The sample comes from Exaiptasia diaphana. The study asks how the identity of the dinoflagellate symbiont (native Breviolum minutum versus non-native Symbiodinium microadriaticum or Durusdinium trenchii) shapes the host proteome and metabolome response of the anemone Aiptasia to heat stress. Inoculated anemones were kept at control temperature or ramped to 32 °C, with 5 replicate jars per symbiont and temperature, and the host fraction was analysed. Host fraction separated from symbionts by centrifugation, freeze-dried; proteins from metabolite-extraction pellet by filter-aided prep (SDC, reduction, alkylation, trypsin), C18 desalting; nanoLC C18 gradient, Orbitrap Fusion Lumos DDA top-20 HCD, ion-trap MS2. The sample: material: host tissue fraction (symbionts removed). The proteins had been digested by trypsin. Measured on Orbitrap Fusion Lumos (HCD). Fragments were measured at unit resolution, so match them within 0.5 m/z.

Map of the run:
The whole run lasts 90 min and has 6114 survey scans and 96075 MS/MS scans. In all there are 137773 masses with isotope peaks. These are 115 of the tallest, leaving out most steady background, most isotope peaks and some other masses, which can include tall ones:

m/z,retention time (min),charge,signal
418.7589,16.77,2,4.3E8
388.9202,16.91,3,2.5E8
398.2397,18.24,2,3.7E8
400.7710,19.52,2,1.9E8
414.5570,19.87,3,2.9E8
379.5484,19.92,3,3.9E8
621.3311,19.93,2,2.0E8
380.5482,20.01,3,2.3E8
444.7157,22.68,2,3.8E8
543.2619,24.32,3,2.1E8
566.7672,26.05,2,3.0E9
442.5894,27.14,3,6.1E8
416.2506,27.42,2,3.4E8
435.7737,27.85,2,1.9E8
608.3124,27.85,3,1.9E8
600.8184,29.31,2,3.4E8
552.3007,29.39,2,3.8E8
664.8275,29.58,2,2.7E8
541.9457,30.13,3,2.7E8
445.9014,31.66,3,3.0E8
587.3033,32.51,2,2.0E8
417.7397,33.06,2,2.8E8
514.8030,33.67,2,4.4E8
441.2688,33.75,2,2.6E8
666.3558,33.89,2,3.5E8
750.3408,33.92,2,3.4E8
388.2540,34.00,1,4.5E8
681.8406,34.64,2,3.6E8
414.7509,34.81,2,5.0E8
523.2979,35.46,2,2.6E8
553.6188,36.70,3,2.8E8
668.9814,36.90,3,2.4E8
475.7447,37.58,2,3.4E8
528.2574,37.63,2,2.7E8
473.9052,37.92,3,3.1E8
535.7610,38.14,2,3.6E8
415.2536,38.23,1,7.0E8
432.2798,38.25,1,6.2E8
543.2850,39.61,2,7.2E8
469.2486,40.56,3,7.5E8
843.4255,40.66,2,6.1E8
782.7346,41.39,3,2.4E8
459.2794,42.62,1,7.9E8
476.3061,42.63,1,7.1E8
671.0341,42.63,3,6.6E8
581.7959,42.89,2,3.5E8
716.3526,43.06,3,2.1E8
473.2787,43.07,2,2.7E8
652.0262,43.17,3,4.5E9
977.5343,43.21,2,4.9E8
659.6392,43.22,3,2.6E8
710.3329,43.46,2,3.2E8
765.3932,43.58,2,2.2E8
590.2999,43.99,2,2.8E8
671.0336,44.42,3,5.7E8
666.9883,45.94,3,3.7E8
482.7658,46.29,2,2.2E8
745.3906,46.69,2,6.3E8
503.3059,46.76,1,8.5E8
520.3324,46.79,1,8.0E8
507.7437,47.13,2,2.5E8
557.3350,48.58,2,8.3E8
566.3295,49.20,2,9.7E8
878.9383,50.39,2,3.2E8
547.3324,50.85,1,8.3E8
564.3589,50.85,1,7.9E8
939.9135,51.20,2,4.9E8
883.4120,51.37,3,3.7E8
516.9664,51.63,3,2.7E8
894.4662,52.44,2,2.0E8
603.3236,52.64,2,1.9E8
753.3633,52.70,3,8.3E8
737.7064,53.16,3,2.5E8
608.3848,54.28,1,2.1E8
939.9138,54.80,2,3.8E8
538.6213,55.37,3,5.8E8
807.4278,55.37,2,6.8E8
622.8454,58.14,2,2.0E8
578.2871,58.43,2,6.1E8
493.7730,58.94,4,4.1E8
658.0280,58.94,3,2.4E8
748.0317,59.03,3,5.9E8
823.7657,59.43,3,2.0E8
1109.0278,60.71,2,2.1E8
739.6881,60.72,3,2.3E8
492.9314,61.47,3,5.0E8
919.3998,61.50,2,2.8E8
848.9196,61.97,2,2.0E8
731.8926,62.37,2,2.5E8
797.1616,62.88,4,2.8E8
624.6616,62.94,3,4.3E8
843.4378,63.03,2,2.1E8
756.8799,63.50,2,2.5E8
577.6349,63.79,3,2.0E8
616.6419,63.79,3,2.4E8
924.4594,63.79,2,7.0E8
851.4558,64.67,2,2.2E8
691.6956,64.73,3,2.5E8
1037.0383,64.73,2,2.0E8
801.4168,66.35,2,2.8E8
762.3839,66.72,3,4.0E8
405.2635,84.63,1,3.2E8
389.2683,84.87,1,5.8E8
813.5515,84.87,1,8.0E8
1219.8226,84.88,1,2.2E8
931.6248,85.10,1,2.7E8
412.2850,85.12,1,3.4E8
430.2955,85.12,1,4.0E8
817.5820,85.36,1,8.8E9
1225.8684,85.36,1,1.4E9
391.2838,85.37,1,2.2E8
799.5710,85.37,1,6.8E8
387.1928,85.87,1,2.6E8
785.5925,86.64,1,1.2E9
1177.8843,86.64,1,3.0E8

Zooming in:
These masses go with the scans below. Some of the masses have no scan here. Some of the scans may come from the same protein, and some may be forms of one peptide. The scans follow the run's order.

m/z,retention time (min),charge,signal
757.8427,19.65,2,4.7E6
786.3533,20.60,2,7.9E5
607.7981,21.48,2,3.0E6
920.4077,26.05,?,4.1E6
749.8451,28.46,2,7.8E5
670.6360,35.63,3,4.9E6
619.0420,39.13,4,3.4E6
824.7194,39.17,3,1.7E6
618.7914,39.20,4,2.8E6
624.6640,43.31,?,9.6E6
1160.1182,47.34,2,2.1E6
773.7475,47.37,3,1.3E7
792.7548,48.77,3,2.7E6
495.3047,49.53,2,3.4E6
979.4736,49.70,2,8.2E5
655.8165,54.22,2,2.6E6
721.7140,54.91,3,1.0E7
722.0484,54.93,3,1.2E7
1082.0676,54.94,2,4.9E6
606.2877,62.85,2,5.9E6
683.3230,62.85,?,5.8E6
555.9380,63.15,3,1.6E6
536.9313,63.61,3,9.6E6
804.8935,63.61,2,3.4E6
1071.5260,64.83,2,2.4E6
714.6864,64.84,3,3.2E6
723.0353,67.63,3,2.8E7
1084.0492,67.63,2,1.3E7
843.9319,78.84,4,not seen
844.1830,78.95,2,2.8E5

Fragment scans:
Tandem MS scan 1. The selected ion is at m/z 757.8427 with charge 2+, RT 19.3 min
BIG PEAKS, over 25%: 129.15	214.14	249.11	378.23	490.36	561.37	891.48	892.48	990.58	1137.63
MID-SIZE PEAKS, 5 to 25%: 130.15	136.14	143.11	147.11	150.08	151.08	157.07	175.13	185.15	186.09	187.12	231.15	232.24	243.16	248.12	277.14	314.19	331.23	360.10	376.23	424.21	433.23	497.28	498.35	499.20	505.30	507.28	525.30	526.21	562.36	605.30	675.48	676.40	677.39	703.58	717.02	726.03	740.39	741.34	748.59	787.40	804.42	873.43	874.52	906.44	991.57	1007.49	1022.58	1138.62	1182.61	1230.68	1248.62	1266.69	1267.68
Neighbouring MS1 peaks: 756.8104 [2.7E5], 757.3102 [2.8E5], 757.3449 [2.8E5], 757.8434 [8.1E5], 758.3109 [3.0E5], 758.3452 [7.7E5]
Fragment ions: y1 at 147.11 | y2 at 248.12 | y3 at 376.23 | y4 at 433.23 | y5 at 490.36 | y6 at 561.37 | y7 at 676.40 | y8 at 804.42 | y9 at 891.48 | y10 at 990.58 | y11 at 1137.63 | y12 at 1266.69 | b2 at 249.11 | b3 at 378.23 | b4 at 525.30 | y1-H2O at 129.15 | y8-NH3 at 787.40 | y12-H2O at 1248.62 | b2-H2O at 231.15 | b3-H2O at 360.10 | b4-H2O at 507.28 | b9-H2O at 1007.49 | a4 at 497.28 | b4 isotope at 526.21 | y6 isotope at 562.36 | y7 isotope at 677.39 | y9 isotope at 892.48 | y10 isotope at 991.57 | y11 isotope at 1138.62
Best match: TM[+15.9949]EFVSQDAGGQTK
ID confidence: 99%

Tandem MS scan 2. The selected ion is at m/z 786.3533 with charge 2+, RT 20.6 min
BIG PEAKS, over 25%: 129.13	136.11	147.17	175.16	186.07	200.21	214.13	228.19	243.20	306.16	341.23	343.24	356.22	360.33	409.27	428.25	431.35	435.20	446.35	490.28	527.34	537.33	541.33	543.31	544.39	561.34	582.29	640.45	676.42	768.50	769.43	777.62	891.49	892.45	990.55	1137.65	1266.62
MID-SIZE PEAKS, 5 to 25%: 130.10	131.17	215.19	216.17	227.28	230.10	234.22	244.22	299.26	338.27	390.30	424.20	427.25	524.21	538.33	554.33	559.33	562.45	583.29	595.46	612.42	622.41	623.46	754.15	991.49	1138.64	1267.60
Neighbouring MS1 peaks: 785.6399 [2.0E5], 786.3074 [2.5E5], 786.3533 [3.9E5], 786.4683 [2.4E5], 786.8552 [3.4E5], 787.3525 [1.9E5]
Compared with scan 1, the neutral mass is about 57.02 Da heavier. The peaks in common include scan 1's y1, y5, y6, y7, y9, y10, y11 and y12. Moved by the same mass: that scan's b2 to 306.16, b3 to 435.20, b4 to 582.29.
Fragment ions: y1 at 147.17 | y5 at 490.28 | y6 at 561.34 | y7 at 676.42 | y9 at 891.49 | y9^2 at 446.35 | y10 at 990.55 | y11 at 1137.65 | y12 at 1266.62 | b2 at 306.16 | b3 at 435.20 | b4 at 582.29 | b6 at 768.50 | y1-H2O at 129.13 | y2-H2O at 230.10 | y6-H2O at 543.31 | a1 at 131.17 | a4 at 554.33 | precursor-H2O^2 at 777.62 | b4 isotope at 583.29 | b6 isotope at 769.43 | y9 isotope at 892.45 | y10 isotope at 991.49 | y11 isotope at 1138.64 | y12 isotope at 1267.60
Best match: [+57.0215]-TM[+15.9949]EFVSQDAGGQTK
ID confidence: 90%

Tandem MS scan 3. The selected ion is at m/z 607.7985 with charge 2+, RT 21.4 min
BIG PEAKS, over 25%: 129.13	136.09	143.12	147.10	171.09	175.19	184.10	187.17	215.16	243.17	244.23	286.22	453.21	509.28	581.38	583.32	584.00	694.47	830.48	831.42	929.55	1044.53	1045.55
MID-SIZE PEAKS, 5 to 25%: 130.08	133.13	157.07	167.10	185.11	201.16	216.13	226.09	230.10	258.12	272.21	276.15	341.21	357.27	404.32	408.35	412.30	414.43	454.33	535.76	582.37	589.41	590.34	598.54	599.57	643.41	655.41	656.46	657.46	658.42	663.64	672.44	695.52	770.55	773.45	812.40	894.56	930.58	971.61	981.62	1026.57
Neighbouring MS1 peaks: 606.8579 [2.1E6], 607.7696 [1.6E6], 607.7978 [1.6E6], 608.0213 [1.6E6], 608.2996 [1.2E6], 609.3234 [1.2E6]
Fragment ions: y1 at 147.10 | y4 at 408.35 | y5 at 509.28 | y6 at 672.44 | y7 at 773.45 | y8 at 830.48 | y9 at 929.55 | y10 at 1044.53 | b2 at 171.09 | b3 at 286.22 | b9 at 894.56 | b10 at 981.62 | y1-H2O at 129.13 | y8-H2O at 812.40 | a2 at 143.12 | a3 at 258.12 | a4 at 357.27 | immonium Y at 136.09 | y8 isotope at 831.42 | y9 isotope at 930.58 | y10 isotope at 1045.55
Best match: AVDVGTYTSSSK
ID confidence: 99%

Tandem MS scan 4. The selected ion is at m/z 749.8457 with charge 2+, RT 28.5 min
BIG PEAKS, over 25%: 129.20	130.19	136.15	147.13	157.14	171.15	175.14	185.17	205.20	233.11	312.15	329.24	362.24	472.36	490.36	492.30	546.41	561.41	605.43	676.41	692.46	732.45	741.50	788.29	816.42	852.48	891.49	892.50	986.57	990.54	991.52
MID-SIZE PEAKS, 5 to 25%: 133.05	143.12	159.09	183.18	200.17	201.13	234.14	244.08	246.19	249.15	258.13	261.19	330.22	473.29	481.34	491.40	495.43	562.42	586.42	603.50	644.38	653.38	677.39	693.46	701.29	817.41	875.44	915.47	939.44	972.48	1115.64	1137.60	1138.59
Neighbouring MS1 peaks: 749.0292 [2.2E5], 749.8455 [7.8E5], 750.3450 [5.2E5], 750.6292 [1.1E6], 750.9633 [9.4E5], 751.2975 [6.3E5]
Relative to scan 1, the neutral mass is about 15.99 Da lighter. Shared peaks include that scan's y1, y5, y6, y7, y9, y10 and y11. Moved by the same mass: scan 1's b2 to 233.11, b3 to 362.24.
Fragment ions: y1 at 147.13 | y5 at 490.36 | y6 at 561.41 | y7 at 676.41 | y9 at 891.49 | y10 at 990.54 | y11 at 1137.60 | b2 at 233.11 | b3 at 362.24 | y1-H2O at 129.20 | a2 at 205.20 | a4 at 481.34 | y9 isotope at 892.50 | y10 isotope at 991.52 | y11 isotope at 1138.59
Best match: TMEFVSQDAGGQTK
ID confidence: 99%

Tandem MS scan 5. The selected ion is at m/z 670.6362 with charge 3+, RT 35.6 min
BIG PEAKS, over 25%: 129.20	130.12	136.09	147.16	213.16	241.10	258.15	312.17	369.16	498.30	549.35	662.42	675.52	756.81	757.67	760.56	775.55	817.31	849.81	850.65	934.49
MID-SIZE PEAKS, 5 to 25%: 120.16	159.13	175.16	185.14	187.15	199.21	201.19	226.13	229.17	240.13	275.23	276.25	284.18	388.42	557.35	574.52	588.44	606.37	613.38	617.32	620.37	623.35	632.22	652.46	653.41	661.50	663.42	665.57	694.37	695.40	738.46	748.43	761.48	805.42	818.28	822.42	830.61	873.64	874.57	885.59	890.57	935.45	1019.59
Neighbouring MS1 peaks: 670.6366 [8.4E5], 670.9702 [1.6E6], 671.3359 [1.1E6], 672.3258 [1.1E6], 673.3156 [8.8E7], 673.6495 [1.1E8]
Fragment ions: y1 at 147.16 | y2 at 275.23 | y4 at 549.35 | y5 at 662.42 | y6 at 775.55 | y6^2 at 388.42 | y7 at 890.57 | y8 at 1019.59 | y9^2 at 574.52 | y10^2 at 632.22 | y11^2 at 675.52 | y12^2 at 756.81 | y14^2 at 849.81 | y15^2 at 885.59 | b2 at 241.10 | b3 at 312.17 | b4 at 369.16 | b5 at 498.30 | y1-H2O at 129.20 | a2 at 213.16 | a3 at 284.18 | immonium Y at 136.09 | y5 isotope at 663.42
Best match: C[+39.9949]PAGEYSDKEDLLNC[+57.0215]KK
ID confidence: 75%

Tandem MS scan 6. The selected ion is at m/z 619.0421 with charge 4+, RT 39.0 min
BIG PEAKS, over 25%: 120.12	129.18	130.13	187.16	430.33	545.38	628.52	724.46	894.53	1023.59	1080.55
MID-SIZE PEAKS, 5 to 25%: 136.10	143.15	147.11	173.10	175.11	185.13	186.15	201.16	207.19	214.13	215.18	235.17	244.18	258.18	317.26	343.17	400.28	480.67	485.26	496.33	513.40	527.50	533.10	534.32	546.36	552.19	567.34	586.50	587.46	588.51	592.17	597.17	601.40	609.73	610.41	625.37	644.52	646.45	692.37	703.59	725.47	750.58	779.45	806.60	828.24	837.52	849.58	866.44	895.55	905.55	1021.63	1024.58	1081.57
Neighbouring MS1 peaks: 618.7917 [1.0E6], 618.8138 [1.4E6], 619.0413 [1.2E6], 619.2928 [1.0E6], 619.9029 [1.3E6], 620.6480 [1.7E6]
Fragment ions: y1 at 175.11 | y3 at 317.26 | y4 at 430.33 | y5 at 545.38 | y7 at 779.45 | y8 at 866.44 | b2 at 235.17 | b6 or y6 at 692.37 | immonium F at 120.12 | y5 isotope at 546.36
Best match: M[+15.9949]SIQDTESAHKQFSSSFDLAAR at M+1
ID confidence: 90%

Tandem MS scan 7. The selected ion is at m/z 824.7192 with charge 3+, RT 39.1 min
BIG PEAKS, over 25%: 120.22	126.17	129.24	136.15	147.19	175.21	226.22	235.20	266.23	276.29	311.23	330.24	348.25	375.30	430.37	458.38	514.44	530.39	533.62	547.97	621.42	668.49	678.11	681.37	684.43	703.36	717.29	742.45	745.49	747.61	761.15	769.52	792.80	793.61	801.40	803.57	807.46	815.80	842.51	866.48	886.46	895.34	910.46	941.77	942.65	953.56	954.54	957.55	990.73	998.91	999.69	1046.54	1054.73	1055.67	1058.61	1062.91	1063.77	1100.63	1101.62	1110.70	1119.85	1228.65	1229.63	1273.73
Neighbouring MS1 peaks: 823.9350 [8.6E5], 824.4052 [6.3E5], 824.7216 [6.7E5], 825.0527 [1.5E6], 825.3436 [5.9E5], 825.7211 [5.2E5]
Fragment ions: y1 at 175.21 | y4 at 430.37 | y8 at 866.48 | y9 at 953.56 | y10 at 1100.63 | y11 at 1228.65 | y13^2 at 747.61 | y17^2 at 941.77 | y18^2 at 998.91 | y19^2 at 1062.91 | y20^2 at 1119.85 | b2 at 235.20 | b3 at 348.25 | y20-H2O^2 at 1110.70 | b3-H2O at 330.24 | b4-H2O or b12^3 at 458.38 | immonium F at 120.22 | y9 isotope at 954.54 | y10 isotope at 1101.62 | y11 isotope at 1229.63
Best match: M[+15.9949]SIQDTESAHKQFSSSFDLAAR
ID confidence: 99%

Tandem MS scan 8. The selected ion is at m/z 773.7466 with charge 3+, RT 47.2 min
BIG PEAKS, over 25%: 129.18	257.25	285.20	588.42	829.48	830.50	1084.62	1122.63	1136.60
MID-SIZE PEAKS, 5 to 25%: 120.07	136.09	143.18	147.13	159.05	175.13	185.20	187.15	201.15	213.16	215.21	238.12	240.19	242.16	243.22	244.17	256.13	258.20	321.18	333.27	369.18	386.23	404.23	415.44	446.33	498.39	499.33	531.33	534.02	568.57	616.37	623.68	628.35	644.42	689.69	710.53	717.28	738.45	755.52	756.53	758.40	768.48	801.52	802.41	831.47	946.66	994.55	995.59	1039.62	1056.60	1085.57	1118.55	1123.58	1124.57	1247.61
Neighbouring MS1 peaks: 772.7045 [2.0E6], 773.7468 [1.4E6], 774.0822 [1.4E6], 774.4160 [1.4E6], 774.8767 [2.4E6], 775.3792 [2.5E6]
Fragment ions: y1 at 147.13 | y3 at 333.27 | y4 at 446.33 | y6 at 616.37 | y8 at 831.47 | y9 at 994.55 | y11 at 1122.63 | b3^2 at 185.20 | b6 at 644.42 | b7 at 758.40 | b8 at 829.48 | b8^2 at 415.44 | b11 at 1084.62 | y2-H2O at 244.17 | a1 at 129.18 | a2 at 242.16 | a8 at 801.52 | immonium Y at 136.09 | b8 isotope at 830.50 | b11 isotope at 1085.57 | y11 isotope at 1123.58
Best match: RIVSTSNAPSAIGAYSQAVIADK
ID confidence: 99%

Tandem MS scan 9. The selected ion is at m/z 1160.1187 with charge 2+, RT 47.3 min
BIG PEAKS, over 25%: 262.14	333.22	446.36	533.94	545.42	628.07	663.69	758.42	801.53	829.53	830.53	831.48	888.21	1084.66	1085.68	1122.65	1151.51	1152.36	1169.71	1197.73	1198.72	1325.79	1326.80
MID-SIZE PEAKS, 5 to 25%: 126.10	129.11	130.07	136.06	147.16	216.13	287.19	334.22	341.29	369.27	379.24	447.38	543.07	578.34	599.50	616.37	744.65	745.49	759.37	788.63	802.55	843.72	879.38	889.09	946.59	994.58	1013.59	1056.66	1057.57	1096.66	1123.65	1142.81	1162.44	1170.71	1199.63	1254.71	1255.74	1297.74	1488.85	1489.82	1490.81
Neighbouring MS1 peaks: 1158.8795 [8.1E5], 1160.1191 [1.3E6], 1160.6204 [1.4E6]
The same neutral mass as scan 8, in a different charge state and at about the same time. The peaks in common include scan 8's b11, y1, y3, y4, y6, y8, y9 and y11.
Fragment ions: y1 at 147.16 | y2 at 262.14 | y3 at 333.22 | y4 at 446.36 | y5 at 545.42 | y6 at 616.37 | y8 at 831.48 | y9 at 994.58 | y11 at 1122.65 | y15 at 1490.81 | b3 at 369.27 | b7 at 758.42 | b8 at 829.53 | b10 at 1013.59 | b11 at 1084.66 | b11^2 at 543.07 | b12 at 1197.73 | b13 at 1254.71 | b13^2 at 628.07 | b14 at 1325.79 | b15 at 1488.85 | b16^2 at 788.63 | b18^2 at 888.21 | a3 at 341.29 | a8 at 801.53 | a11 at 1056.66 | a14 at 1297.74 | a1 or y1-H2O at 129.11 | b12^2 or y6-NH3 at 599.50 | precursor-H2O^2 at 1151.51 | immonium Y at 136.06 | y4 isotope at 447.38 | b7 isotope at 759.37 | b8 isotope at 830.53 | b11 isotope at 1085.68 | y11 isotope at 1123.65 | b12 isotope at 1198.72 | b13 isotope at 1255.74 | b14 isotope at 1326.80 | b15 isotope at 1489.82
Best match: RIVSTSNAPSAIGAYSQAVIADK
ID confidence: 99%

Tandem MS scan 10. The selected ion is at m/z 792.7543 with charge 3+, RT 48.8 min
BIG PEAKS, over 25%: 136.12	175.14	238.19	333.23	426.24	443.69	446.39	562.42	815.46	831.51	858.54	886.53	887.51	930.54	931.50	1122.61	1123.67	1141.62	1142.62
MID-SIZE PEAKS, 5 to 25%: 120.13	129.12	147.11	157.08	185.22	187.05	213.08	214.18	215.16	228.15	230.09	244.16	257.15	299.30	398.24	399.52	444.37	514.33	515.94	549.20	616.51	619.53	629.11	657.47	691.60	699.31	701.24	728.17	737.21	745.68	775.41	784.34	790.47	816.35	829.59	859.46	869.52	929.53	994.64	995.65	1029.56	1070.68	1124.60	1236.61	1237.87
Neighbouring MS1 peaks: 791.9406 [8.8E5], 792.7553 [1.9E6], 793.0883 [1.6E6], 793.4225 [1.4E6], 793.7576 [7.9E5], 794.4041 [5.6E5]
Relative to scan 9, the neutral mass is about 57.02 Da heavier. Shared peaks include scan 9's y1, y3, y4, y6, y8, y9 and y11. Moved by the same mass: that scan's b3 to 426.24, b7 to 815.46, b8 to 886.53, b10 to 1070.68, b11 to 1141.62.
Fragment ions: y1 at 147.11 | y3 at 333.23 | y4 at 446.39 | y6 at 616.51 | y8 at 831.51 | y9 at 994.64 | y11 at 1122.61 | b1 at 214.18 | b3 at 426.24 | b4^2 at 257.15 | b7 at 815.46 | b8 at 886.53 | b8^2 at 443.69 | b10 at 1070.68 | b11 at 1141.62 | y1-H2O at 129.12 | y2-H2O at 244.16 | y17-H2O^2 at 829.59 | b8-NH3 at 869.52 | a2 at 299.30 | a3 at 398.24 | a8 at 858.54 | immonium Y at 136.12 | b8 isotope at 887.51 | y11 isotope at 1123.67 | b11 isotope at 1142.62
Best match: [+57.0215]-RIVSTSNAPSAIGAYSQAVIADK
ID confidence: 70%

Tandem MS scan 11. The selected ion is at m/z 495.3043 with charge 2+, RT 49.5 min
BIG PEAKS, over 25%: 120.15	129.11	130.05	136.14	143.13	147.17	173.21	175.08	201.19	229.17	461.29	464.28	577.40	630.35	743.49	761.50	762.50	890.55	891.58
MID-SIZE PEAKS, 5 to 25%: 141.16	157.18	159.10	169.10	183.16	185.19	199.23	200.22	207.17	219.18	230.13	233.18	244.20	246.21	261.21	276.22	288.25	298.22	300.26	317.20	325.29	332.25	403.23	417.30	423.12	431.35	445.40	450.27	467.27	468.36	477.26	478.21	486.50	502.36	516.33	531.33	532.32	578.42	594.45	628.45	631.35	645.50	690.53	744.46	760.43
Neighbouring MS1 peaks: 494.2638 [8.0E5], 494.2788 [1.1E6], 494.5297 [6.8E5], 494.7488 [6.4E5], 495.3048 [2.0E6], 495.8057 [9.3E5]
Fragment ions: y1 at 147.17 | y2 at 246.21 | y3 at 317.20 | y4 at 464.28 | y5 at 577.40 | y6 at 690.53 | y7 at 761.50 | y8 at 890.55 | b2 at 229.17 | y1-H2O at 129.11 | a2 at 201.19 | b3 or y3-NH3 at 300.26 | precursor-H2O^2 at 486.50 | immonium F at 120.15 | y5 isotope at 578.42 | y7 isotope at 762.50
Best match: VEAILFAVK
ID confidence: 99%

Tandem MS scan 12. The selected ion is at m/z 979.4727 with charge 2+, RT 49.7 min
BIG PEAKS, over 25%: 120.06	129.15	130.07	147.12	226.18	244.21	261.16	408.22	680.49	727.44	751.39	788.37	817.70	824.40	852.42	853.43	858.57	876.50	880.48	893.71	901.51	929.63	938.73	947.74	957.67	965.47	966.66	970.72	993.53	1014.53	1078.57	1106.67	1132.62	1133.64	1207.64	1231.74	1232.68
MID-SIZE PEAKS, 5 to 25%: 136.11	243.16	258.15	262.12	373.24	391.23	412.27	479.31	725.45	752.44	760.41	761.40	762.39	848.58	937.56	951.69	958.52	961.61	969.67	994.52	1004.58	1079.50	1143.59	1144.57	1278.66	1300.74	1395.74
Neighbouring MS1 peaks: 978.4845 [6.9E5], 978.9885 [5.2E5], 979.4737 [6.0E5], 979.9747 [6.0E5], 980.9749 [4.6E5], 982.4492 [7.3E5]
Fragment ions: y1 at 147.12 | y2 at 261.16 | y3 at 408.22 | y4 at 479.31 | y7 at 680.49 | y8 at 751.39 | y9 at 880.48 | y10 at 993.53 | y11 at 1106.67 | y13 at 1300.74 | b8 at 852.42 | b9 at 965.47 | b10 at 1078.57 | b11 at 1207.64 | b12 at 1278.66 | y1-H2O at 129.15 | y2-H2O at 243.16 | y2-NH3 at 244.21 | y3-NH3 at 391.23 | a8 at 824.40 | precursor-H2O^2 at 970.72 | immonium F at 120.06 | y8 isotope at 752.44 | b8 isotope at 853.43 | b9 isotope at 966.66 | y10 isotope at 994.52 | b10 isotope at 1079.50
Best match: [-17.0265]-QALTNM[+15.9949]GHILEAGGSAFNK
ID confidence: 99%

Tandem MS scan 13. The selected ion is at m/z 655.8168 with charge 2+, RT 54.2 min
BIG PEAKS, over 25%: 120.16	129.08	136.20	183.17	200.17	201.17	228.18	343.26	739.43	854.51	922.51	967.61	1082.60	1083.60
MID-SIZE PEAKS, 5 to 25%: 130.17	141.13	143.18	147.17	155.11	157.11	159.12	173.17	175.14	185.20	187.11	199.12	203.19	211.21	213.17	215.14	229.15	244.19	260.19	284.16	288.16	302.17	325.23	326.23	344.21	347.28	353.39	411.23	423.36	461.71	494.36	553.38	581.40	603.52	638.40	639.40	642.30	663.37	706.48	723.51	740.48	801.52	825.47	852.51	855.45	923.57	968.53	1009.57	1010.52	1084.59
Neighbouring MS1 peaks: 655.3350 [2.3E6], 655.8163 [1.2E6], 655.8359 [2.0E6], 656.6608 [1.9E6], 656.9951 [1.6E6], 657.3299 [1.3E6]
Fragment ions: y1 at 147.17 | y2 at 260.19 | y3 at 423.36 | y6 at 825.47 | y7 at 922.51 | y7^2 at 461.71 | y8 at 1009.57 | b2 at 203.19 | b3 at 302.17 | y1-H2O at 129.08 | b2-H2O at 185.20 | b3-H2O at 284.16 | a2 at 175.14 | immonium Y at 136.20 | immonium W at 159.12 | y7 isotope at 923.57 | y8 isotope at 1010.52
Best match: SDVSPWTDYIK
ID confidence: 99%

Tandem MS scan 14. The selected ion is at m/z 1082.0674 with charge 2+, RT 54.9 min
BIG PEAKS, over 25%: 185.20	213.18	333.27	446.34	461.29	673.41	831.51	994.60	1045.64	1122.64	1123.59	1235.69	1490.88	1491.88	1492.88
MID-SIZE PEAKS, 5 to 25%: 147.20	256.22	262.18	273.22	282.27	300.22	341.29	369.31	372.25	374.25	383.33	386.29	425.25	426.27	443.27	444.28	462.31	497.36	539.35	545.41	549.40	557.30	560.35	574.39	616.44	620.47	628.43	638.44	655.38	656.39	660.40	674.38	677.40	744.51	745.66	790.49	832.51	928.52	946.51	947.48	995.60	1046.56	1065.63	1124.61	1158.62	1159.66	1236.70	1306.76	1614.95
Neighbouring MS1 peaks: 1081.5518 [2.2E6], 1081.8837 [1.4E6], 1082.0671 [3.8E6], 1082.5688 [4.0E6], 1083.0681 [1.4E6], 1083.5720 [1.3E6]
Relative to scan 8, this peptide measures about 156.10 Da lighter. Recurring here: scan 8's y1, y3, y4, y6, y8, y9 and y11. Moved by the same mass: that scan's b8 to 673.41 (b7 here), b11 to 928.52 (b10 here).
Fragment ions: y1 at 147.20 | y2 at 262.18 | y3 at 333.27 | y4 at 446.34 | y5 at 545.41 | y6 at 616.44 | y7 at 744.51 | y8 at 831.51 | y9 at 994.60 | y10 at 1065.63 | y11 at 1122.64 | y12 at 1235.69 | y13 at 1306.76 | y15 at 1490.88 | b2 at 213.18 | b3 at 300.22 | b7 at 673.41 | b10 at 928.52 | b3-H2O at 282.27 | b4-H2O at 383.33 | b7-H2O at 655.38 | b7-NH3 at 656.39 | a2 at 185.20 | a6 at 574.39 | b7 isotope at 674.38 | y8 isotope at 832.51 | y9 isotope at 995.60 | y11 isotope at 1123.59 | y12 isotope at 1236.70 | y15 isotope at 1491.88
Best match: IVSTSNAPSAIGAYSQAVIADK
ID confidence: 99%

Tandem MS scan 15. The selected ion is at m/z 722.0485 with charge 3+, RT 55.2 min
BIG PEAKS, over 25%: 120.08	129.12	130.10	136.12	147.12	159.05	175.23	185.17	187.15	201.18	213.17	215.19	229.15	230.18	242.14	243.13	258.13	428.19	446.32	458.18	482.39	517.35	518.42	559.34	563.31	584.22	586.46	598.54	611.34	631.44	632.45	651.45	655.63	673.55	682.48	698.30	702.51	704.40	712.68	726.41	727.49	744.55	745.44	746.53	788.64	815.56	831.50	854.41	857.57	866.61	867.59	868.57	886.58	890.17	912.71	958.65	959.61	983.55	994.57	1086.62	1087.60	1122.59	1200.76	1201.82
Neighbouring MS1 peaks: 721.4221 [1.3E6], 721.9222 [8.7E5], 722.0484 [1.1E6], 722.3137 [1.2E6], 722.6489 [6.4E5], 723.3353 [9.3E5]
Fragment ions: y1 at 147.12 | y4 at 446.32 | y7 at 744.55 | y8 at 831.50 | y9 at 994.57 | y11 at 1122.59 | b2 at 213.17 | b7 at 673.55 | b9 at 857.57 | a2 at 185.17 | immonium Y at 136.12 | y7 isotope at 745.44
Best match: IVSTSNAPSAIGAYSQAVIADK at M+1
ID confidence: 90%

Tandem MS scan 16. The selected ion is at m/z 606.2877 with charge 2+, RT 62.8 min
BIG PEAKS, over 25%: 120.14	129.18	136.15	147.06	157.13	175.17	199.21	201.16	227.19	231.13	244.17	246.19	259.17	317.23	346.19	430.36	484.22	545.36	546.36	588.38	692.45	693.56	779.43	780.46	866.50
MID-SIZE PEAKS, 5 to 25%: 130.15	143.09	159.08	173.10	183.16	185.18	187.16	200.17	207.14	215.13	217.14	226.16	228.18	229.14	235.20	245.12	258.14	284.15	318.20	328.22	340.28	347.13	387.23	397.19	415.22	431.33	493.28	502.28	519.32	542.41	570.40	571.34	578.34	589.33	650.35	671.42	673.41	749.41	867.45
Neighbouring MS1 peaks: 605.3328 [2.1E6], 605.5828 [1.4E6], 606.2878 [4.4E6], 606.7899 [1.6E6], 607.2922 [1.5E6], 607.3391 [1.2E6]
Against scan 7, the neutral mass is about 1260.57 Da lighter. The peaks in common include scan 7's y1, y4 and y8.
Fragment ions: y1 at 175.17 | y2 at 246.19 | y3 at 317.23 | y4 at 430.36 | y5 at 545.36 | y6 at 692.45 | y7 at 779.43 | y8 at 866.50 | b2 at 259.17 | b3 at 346.19 | y1-H2O at 157.13 | y2-NH3 at 229.14 | b3-H2O at 328.22 | b4-H2O at 415.22 | b5-H2O at 502.28 | b6-NH3 at 650.35 | a2 at 231.13 | immonium F at 120.14 | y4 isotope at 431.33 | y5 isotope at 546.36 | y6 isotope at 693.56 | y7 isotope at 780.46 | y8 isotope at 867.45
Best match: [-17.0265]-QFSSSFDLAAR
ID confidence: 99%

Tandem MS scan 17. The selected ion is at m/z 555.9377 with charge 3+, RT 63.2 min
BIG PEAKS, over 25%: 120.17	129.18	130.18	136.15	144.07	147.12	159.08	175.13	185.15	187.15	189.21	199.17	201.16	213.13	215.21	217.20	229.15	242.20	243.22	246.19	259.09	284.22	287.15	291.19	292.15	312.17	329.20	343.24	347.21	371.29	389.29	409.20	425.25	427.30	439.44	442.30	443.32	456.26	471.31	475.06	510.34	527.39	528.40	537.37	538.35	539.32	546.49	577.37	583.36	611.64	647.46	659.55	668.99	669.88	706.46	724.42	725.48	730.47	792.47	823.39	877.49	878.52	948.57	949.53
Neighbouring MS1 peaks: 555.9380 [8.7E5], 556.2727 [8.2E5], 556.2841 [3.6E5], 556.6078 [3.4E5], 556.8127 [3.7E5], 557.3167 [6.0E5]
Fragment ions: y1 at 175.13 | y3 at 389.29 | y4 at 583.36 | y5 at 730.47 | y6 at 877.49 | y6^2 at 439.44 | y7 at 948.57 | y7^2 at 475.06 | y9^2 at 611.64 | y10^2 at 668.99 | b2 at 217.20 | a2 at 189.21 | immonium F at 120.17 | immonium W at 159.08 | y6 isotope at 878.52 | y7 isotope at 949.53
Best match: DTIDSWAFFH[+57.0215]TLR
ID confidence: 90%

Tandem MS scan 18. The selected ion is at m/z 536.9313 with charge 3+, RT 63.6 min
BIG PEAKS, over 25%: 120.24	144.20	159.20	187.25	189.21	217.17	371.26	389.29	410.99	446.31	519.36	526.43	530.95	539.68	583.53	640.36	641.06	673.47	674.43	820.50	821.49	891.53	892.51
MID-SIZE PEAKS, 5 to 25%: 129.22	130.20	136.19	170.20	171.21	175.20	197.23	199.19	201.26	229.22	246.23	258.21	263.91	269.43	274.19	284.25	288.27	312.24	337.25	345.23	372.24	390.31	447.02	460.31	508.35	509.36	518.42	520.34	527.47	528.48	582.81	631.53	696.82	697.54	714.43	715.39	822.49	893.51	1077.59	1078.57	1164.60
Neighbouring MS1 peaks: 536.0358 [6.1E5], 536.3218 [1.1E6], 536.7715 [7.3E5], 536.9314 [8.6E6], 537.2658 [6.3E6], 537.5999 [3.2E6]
Compared with scan 17, the neutral mass is about 57.02 Da lighter. Shared peaks include scan 17's b2, y1 and y3. Shifted by that mass, divided by the ion's charge: that scan's y4 to 526.43, y5 to 673.47, y6 to 820.50, y6^2 to 410.99, y7 to 891.53.
Fragment ions: y1 at 175.20 | y2 at 288.27 | y3 at 389.29 | y4 at 526.43 | y4^2 at 263.91 | y5 at 673.47 | y5^2 at 337.25 | y6 at 820.50 | y6^2 at 410.99 | y7 at 891.53 | y7^2 at 446.31 | y8 at 1077.59 | y8^2 at 539.68 | y9 at 1164.60 | y9^2 at 582.81 | y10^2 at 640.36 | y11^2 at 696.82 | b2 at 217.17 | y4-H2O at 508.35 | y4-NH3 at 509.36 | y10-H2O^2 at 631.53 | b2-H2O at 199.19 | b3-H2O at 312.24 | a2 at 189.21 | immonium F at 120.24 | immonium W at 159.20 | y3 isotope at 390.31 | y4 isotope at 527.47 | y5 isotope at 674.43 | y6 isotope at 821.49 | y7 isotope at 892.51 | y8 isotope at 1078.57
Best match: DTIDSWAFFHTLR
ID confidence: 99%

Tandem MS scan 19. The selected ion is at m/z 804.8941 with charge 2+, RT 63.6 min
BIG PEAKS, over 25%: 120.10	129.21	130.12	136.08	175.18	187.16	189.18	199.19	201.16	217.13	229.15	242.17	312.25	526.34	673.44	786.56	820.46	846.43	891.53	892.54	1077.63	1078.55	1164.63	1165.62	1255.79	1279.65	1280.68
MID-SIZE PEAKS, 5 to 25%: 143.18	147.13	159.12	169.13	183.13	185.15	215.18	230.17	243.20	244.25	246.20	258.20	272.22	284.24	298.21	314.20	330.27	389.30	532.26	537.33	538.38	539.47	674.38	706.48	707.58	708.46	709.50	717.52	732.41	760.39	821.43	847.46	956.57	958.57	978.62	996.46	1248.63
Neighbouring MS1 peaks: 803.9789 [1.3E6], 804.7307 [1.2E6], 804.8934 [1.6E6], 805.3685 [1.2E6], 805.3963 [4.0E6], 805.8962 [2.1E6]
Same neutral mass as scan 18, at another charge and at about the same time. Recurring here: scan 18's y1, y3, y4, y5, y6, y7, y8 and y9.
Fragment ions: y1 at 175.18 | y3 at 389.30 | y4 at 526.34 | y5 at 673.44 | y6 at 820.46 | y7 at 891.53 | y8 at 1077.63 | y9 at 1164.63 | y10 at 1279.65 | b2 at 217.13 | b3 at 330.27 | b5 at 532.26 | b2-H2O at 199.19 | b3-H2O at 312.25 | a2 at 189.18 | immonium F at 120.10 | immonium W at 159.12 | y5 isotope at 674.38 | y6 isotope at 821.43 | y7 isotope at 892.54 | y8 isotope at 1078.55 | y9 isotope at 1165.62 | y10 isotope at 1280.68
Best match: DTIDSWAFFHTLR
ID confidence: 99%

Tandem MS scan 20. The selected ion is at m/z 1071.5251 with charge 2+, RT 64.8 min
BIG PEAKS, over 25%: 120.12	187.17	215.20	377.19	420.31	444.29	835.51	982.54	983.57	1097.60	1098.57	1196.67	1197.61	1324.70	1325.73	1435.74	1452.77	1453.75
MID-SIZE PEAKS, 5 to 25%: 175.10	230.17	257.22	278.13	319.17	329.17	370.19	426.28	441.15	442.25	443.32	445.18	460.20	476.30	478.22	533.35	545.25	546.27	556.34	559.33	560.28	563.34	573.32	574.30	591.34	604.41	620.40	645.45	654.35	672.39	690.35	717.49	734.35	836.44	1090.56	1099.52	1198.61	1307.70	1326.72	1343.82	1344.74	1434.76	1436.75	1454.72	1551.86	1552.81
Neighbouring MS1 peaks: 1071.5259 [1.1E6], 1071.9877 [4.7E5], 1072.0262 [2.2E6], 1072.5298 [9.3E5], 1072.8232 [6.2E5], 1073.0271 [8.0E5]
Fragment ions: y1 at 175.10 | y3 at 319.17 | y4 at 420.31 | y5 at 533.35 | y6 at 620.40 | y7 at 734.35 | y8 at 835.51 | y9 at 982.54 | y10 at 1097.60 | y11 at 1196.67 | y12 at 1324.70 | y13 at 1452.77 | y14 at 1551.86 | b2 at 215.20 | b3 at 329.17 | b4 at 444.29 | b5 at 591.34 | b6 at 690.35 | b11 at 1307.70 | y7-NH3 at 717.49 | y13-H2O at 1434.76 | y13-NH3 at 1435.74 | b4-H2O at 426.28 | b5-H2O at 573.32 | b6-H2O at 672.39 | a2 at 187.17 | a5 at 563.34 | immonium F at 120.12 | y8 isotope at 836.44 | y9 isotope at 983.57 | y10 isotope at 1098.57 | y11 isotope at 1197.61 | y12 isotope at 1325.73 | y13-NH3 isotope at 1436.75 | y13 isotope at 1453.75 | y14 isotope at 1552.81
Best match: TINDFVQQVDFTNSLTGSR
ID confidence: 99%

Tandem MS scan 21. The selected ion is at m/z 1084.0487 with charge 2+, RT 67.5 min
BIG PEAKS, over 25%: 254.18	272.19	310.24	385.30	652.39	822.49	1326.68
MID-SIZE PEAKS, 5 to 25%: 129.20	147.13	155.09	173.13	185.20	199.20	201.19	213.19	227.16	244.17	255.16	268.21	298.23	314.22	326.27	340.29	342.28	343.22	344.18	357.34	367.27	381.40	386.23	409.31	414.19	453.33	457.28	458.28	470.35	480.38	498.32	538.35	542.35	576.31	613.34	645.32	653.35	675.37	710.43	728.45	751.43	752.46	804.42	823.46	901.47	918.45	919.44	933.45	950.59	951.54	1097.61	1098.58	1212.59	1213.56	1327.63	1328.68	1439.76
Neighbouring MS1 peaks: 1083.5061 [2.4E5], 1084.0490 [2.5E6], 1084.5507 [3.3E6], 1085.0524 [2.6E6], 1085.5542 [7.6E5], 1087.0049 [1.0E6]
Fragment ions: y1 at 147.13 | y2 at 310.24 | y3 at 409.31 | y4 at 538.35 | y5 at 652.39 | y6 at 751.43 | y7 at 822.49 | y8 at 950.59 | y9 at 1097.61 | y10 at 1212.59 | y11 at 1326.68 | y12 at 1439.76 | b2 at 173.13 | b3 at 272.19 | b4 at 385.30 | b5 at 498.32 | b6 at 613.34 | b7 at 728.45 | y1-H2O at 129.20 | y7-H2O at 804.42 | y8-NH3 at 933.45 | b2-H2O at 155.09 | b3-H2O at 254.18 | b4-H2O at 367.27 | b5-H2O at 480.38 | b7-H2O at 710.43 | a3 at 244.17 | a4 at 357.34 | a5 at 470.35 | b4 isotope at 386.23 | y5 isotope at 653.35 | y6 isotope at 752.46 | y8 isotope at 951.54 | y9 isotope at 1098.58 | y10 isotope at 1213.56 | y11 isotope at 1327.63
Best match: ATVLLDDINDFQAVNEVYK
ID confidence: 99%

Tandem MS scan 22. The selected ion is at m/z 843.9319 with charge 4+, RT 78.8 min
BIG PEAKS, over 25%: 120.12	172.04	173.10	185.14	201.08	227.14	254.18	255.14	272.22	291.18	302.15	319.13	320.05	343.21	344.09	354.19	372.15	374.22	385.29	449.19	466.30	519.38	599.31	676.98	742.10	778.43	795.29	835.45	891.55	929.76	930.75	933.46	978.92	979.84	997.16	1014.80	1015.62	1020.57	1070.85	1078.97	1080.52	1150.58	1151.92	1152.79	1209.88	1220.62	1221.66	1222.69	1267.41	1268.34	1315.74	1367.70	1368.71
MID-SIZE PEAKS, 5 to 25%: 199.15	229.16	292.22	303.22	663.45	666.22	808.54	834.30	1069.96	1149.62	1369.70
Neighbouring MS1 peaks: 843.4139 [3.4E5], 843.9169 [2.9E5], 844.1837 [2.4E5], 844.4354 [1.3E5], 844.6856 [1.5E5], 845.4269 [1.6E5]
Against scan 21, the neutral mass is about 1205.62 Da heavier. Shared peaks include that scan's b2, b3 and b4.
Fragment ions: y3 at 343.21 | y3^2 at 172.04 | y5 at 599.31 | y16^2 at 978.92 | y17^2 at 1014.80 | y18^2 at 1078.97 | y19^2 at 1151.92 | y20^2 at 1209.88 | y25^3 at 997.16 | b2 at 173.10 | b3 at 272.22 | b4 at 385.29 | y2-NH3 at 229.16 | b3-H2O at 254.18 | y17^3 or y11^2 at 676.98 | y15^2 or b17^2 at 929.76 | immonium F at 120.12
Best match: ATVLLDDINDFQAVNEVYKTFFTEKQPAR
ID confidence: 90%

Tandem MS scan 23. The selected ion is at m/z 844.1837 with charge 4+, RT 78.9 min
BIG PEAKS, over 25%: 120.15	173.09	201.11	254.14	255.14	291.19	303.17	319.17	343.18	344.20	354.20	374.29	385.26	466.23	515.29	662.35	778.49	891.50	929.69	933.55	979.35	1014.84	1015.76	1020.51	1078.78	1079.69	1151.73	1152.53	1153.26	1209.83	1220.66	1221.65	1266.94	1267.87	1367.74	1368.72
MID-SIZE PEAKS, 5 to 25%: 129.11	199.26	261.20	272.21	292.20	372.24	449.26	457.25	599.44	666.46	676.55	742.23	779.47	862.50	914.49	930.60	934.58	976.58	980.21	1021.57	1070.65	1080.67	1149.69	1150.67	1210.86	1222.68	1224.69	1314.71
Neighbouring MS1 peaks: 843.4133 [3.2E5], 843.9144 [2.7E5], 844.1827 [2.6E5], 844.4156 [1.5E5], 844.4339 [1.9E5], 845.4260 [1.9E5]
Fragment ions: y3 at 343.18 | y5 at 599.44 | y8 at 976.58 | y10 at 1224.69 | y16^2 at 979.35 | y17^2 at 1014.84 | y18^2 at 1078.78 | y19^2 at 1152.53 | y20^2 at 1209.83 | y21^2 at 1266.94 | b2 at 173.09 | b3 at 272.21 | b4 at 385.26 | b10 at 1070.65 | b3-H2O at 254.14 | y15^2 or b17^2 at 929.69 | immonium F at 120.15
Best match: ATVLLDDINDFQAVNEVYKTFFTEKQPAR at M+1
ID confidence: 95%

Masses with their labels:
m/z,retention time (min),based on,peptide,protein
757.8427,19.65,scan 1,TM[+15.9949]EFVSQDAGGQTK,Uncharacterized protein (A0A913WT82)
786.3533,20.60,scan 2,[+57.0215]-TM[+15.9949]EFVSQDAGGQTK,Uncharacterized protein (A0A913WT82)
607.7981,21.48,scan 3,AVDVGTYTSSSK,G-protein coupled receptors family 3 profile domain-containing protein (A0A913XEA7)
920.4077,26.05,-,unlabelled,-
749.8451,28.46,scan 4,TMEFVSQDAGGQTK,Uncharacterized protein (A0A913WT82)
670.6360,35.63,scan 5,C[+39.9949]PAGEYSDKEDLLNC[+57.0215]KK (uncertain),"G-protein coupled receptors family 3 profile domain-containing protein (A0A913XEA7), if the peptide is right"
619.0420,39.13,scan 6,M[+15.9949]SIQDTESAHKQFSSSFDLAAR at M+1,Uncharacterized protein (A0A913Y2K7)
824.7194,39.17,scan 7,M[+15.9949]SIQDTESAHKQFSSSFDLAAR,Uncharacterized protein (A0A913Y2K7)
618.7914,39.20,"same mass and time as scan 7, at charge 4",M[+15.9949]SIQDTESAHKQFSSSFDLAAR,Uncharacterized protein (A0A913Y2K7)
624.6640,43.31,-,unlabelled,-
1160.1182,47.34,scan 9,RIVSTSNAPSAIGAYSQAVIADK,Uncharacterized protein (A0A913WT82)
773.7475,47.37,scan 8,RIVSTSNAPSAIGAYSQAVIADK,Uncharacterized protein (A0A913WT82)
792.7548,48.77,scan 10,[+57.0215]-RIVSTSNAPSAIGAYSQAVIADK (uncertain),"Uncharacterized protein (A0A913WT82), if the peptide is right"
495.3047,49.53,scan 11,VEAILFAVK,G-protein coupled receptors family 3 profile domain-containing protein (A0A913XEA7)
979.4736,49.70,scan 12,[-17.0265]-QALTNM[+15.9949]GHILEAGGSAFNK,Uncharacterized protein (A0A913WT82)
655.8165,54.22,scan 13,SDVSPWTDYIK,G-protein coupled receptors family 3 profile domain-containing protein (A0A913XEA7)
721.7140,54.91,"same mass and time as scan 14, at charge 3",IVSTSNAPSAIGAYSQAVIADK,Uncharacterized protein (A0A913WT82)
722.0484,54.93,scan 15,IVSTSNAPSAIGAYSQAVIADK at M+1,Uncharacterized protein (A0A913WT82)
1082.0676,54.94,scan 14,IVSTSNAPSAIGAYSQAVIADK,Uncharacterized protein (A0A913WT82)
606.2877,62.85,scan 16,[-17.0265]-QFSSSFDLAAR,Uncharacterized protein (A0A913Y2K7)
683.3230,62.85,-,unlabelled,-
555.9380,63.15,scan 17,DTIDSWAFFH[+57.0215]TLR,Uncharacterized protein (A0A913Y2K7)
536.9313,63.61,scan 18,DTIDSWAFFHTLR,Uncharacterized protein (A0A913Y2K7)
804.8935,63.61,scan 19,DTIDSWAFFHTLR,Uncharacterized protein (A0A913Y2K7)
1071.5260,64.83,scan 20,TINDFVQQVDFTNSLTGSR,G-protein coupled receptors family 3 profile domain-containing protein (A0A913XEA7)
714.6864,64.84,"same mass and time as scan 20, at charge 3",TINDFVQQVDFTNSLTGSR,G-protein coupled receptors family 3 profile domain-containing protein (A0A913XEA7)
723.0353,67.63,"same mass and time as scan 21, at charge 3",ATVLLDDINDFQAVNEVYK,Uncharacterized protein (A0A913WT82)
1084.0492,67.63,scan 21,ATVLLDDINDFQAVNEVYK,Uncharacterized protein (A0A913WT82)
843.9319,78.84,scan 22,ATVLLDDINDFQAVNEVYKTFFTEKQPAR,Uncharacterized protein (A0A913WT82)
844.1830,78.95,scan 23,ATVLLDDINDFQAVNEVYKTFFTEKQPAR at M+1,Uncharacterized protein (A0A913WT82)

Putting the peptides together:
- Scans 1, 2, 4, 8, 9, 12, 14, 15, 21, 22 and 23: 6 peptides of Uncharacterized protein (A0A913WT82). These scans cover residues 14-36, 50-82 and 86-114 of its 142 residues. Scan 10 may belong here too.
- Scans 3, 11, 13 and 20: 4 peptides of G-protein coupled receptors family 3 profile domain-containing protein (A0A913XEA7). These scans cover residues 69-77, 414-432, 468-479 and 829-839 of its 881 residues. Scan 5 may belong here too.
- Scans 6, 7, 16, 17, 18 and 19: 3 peptides of Uncharacterized protein (A0A913Y2K7). These scans cover residues 37-58 and 129-141 of its 159 residues.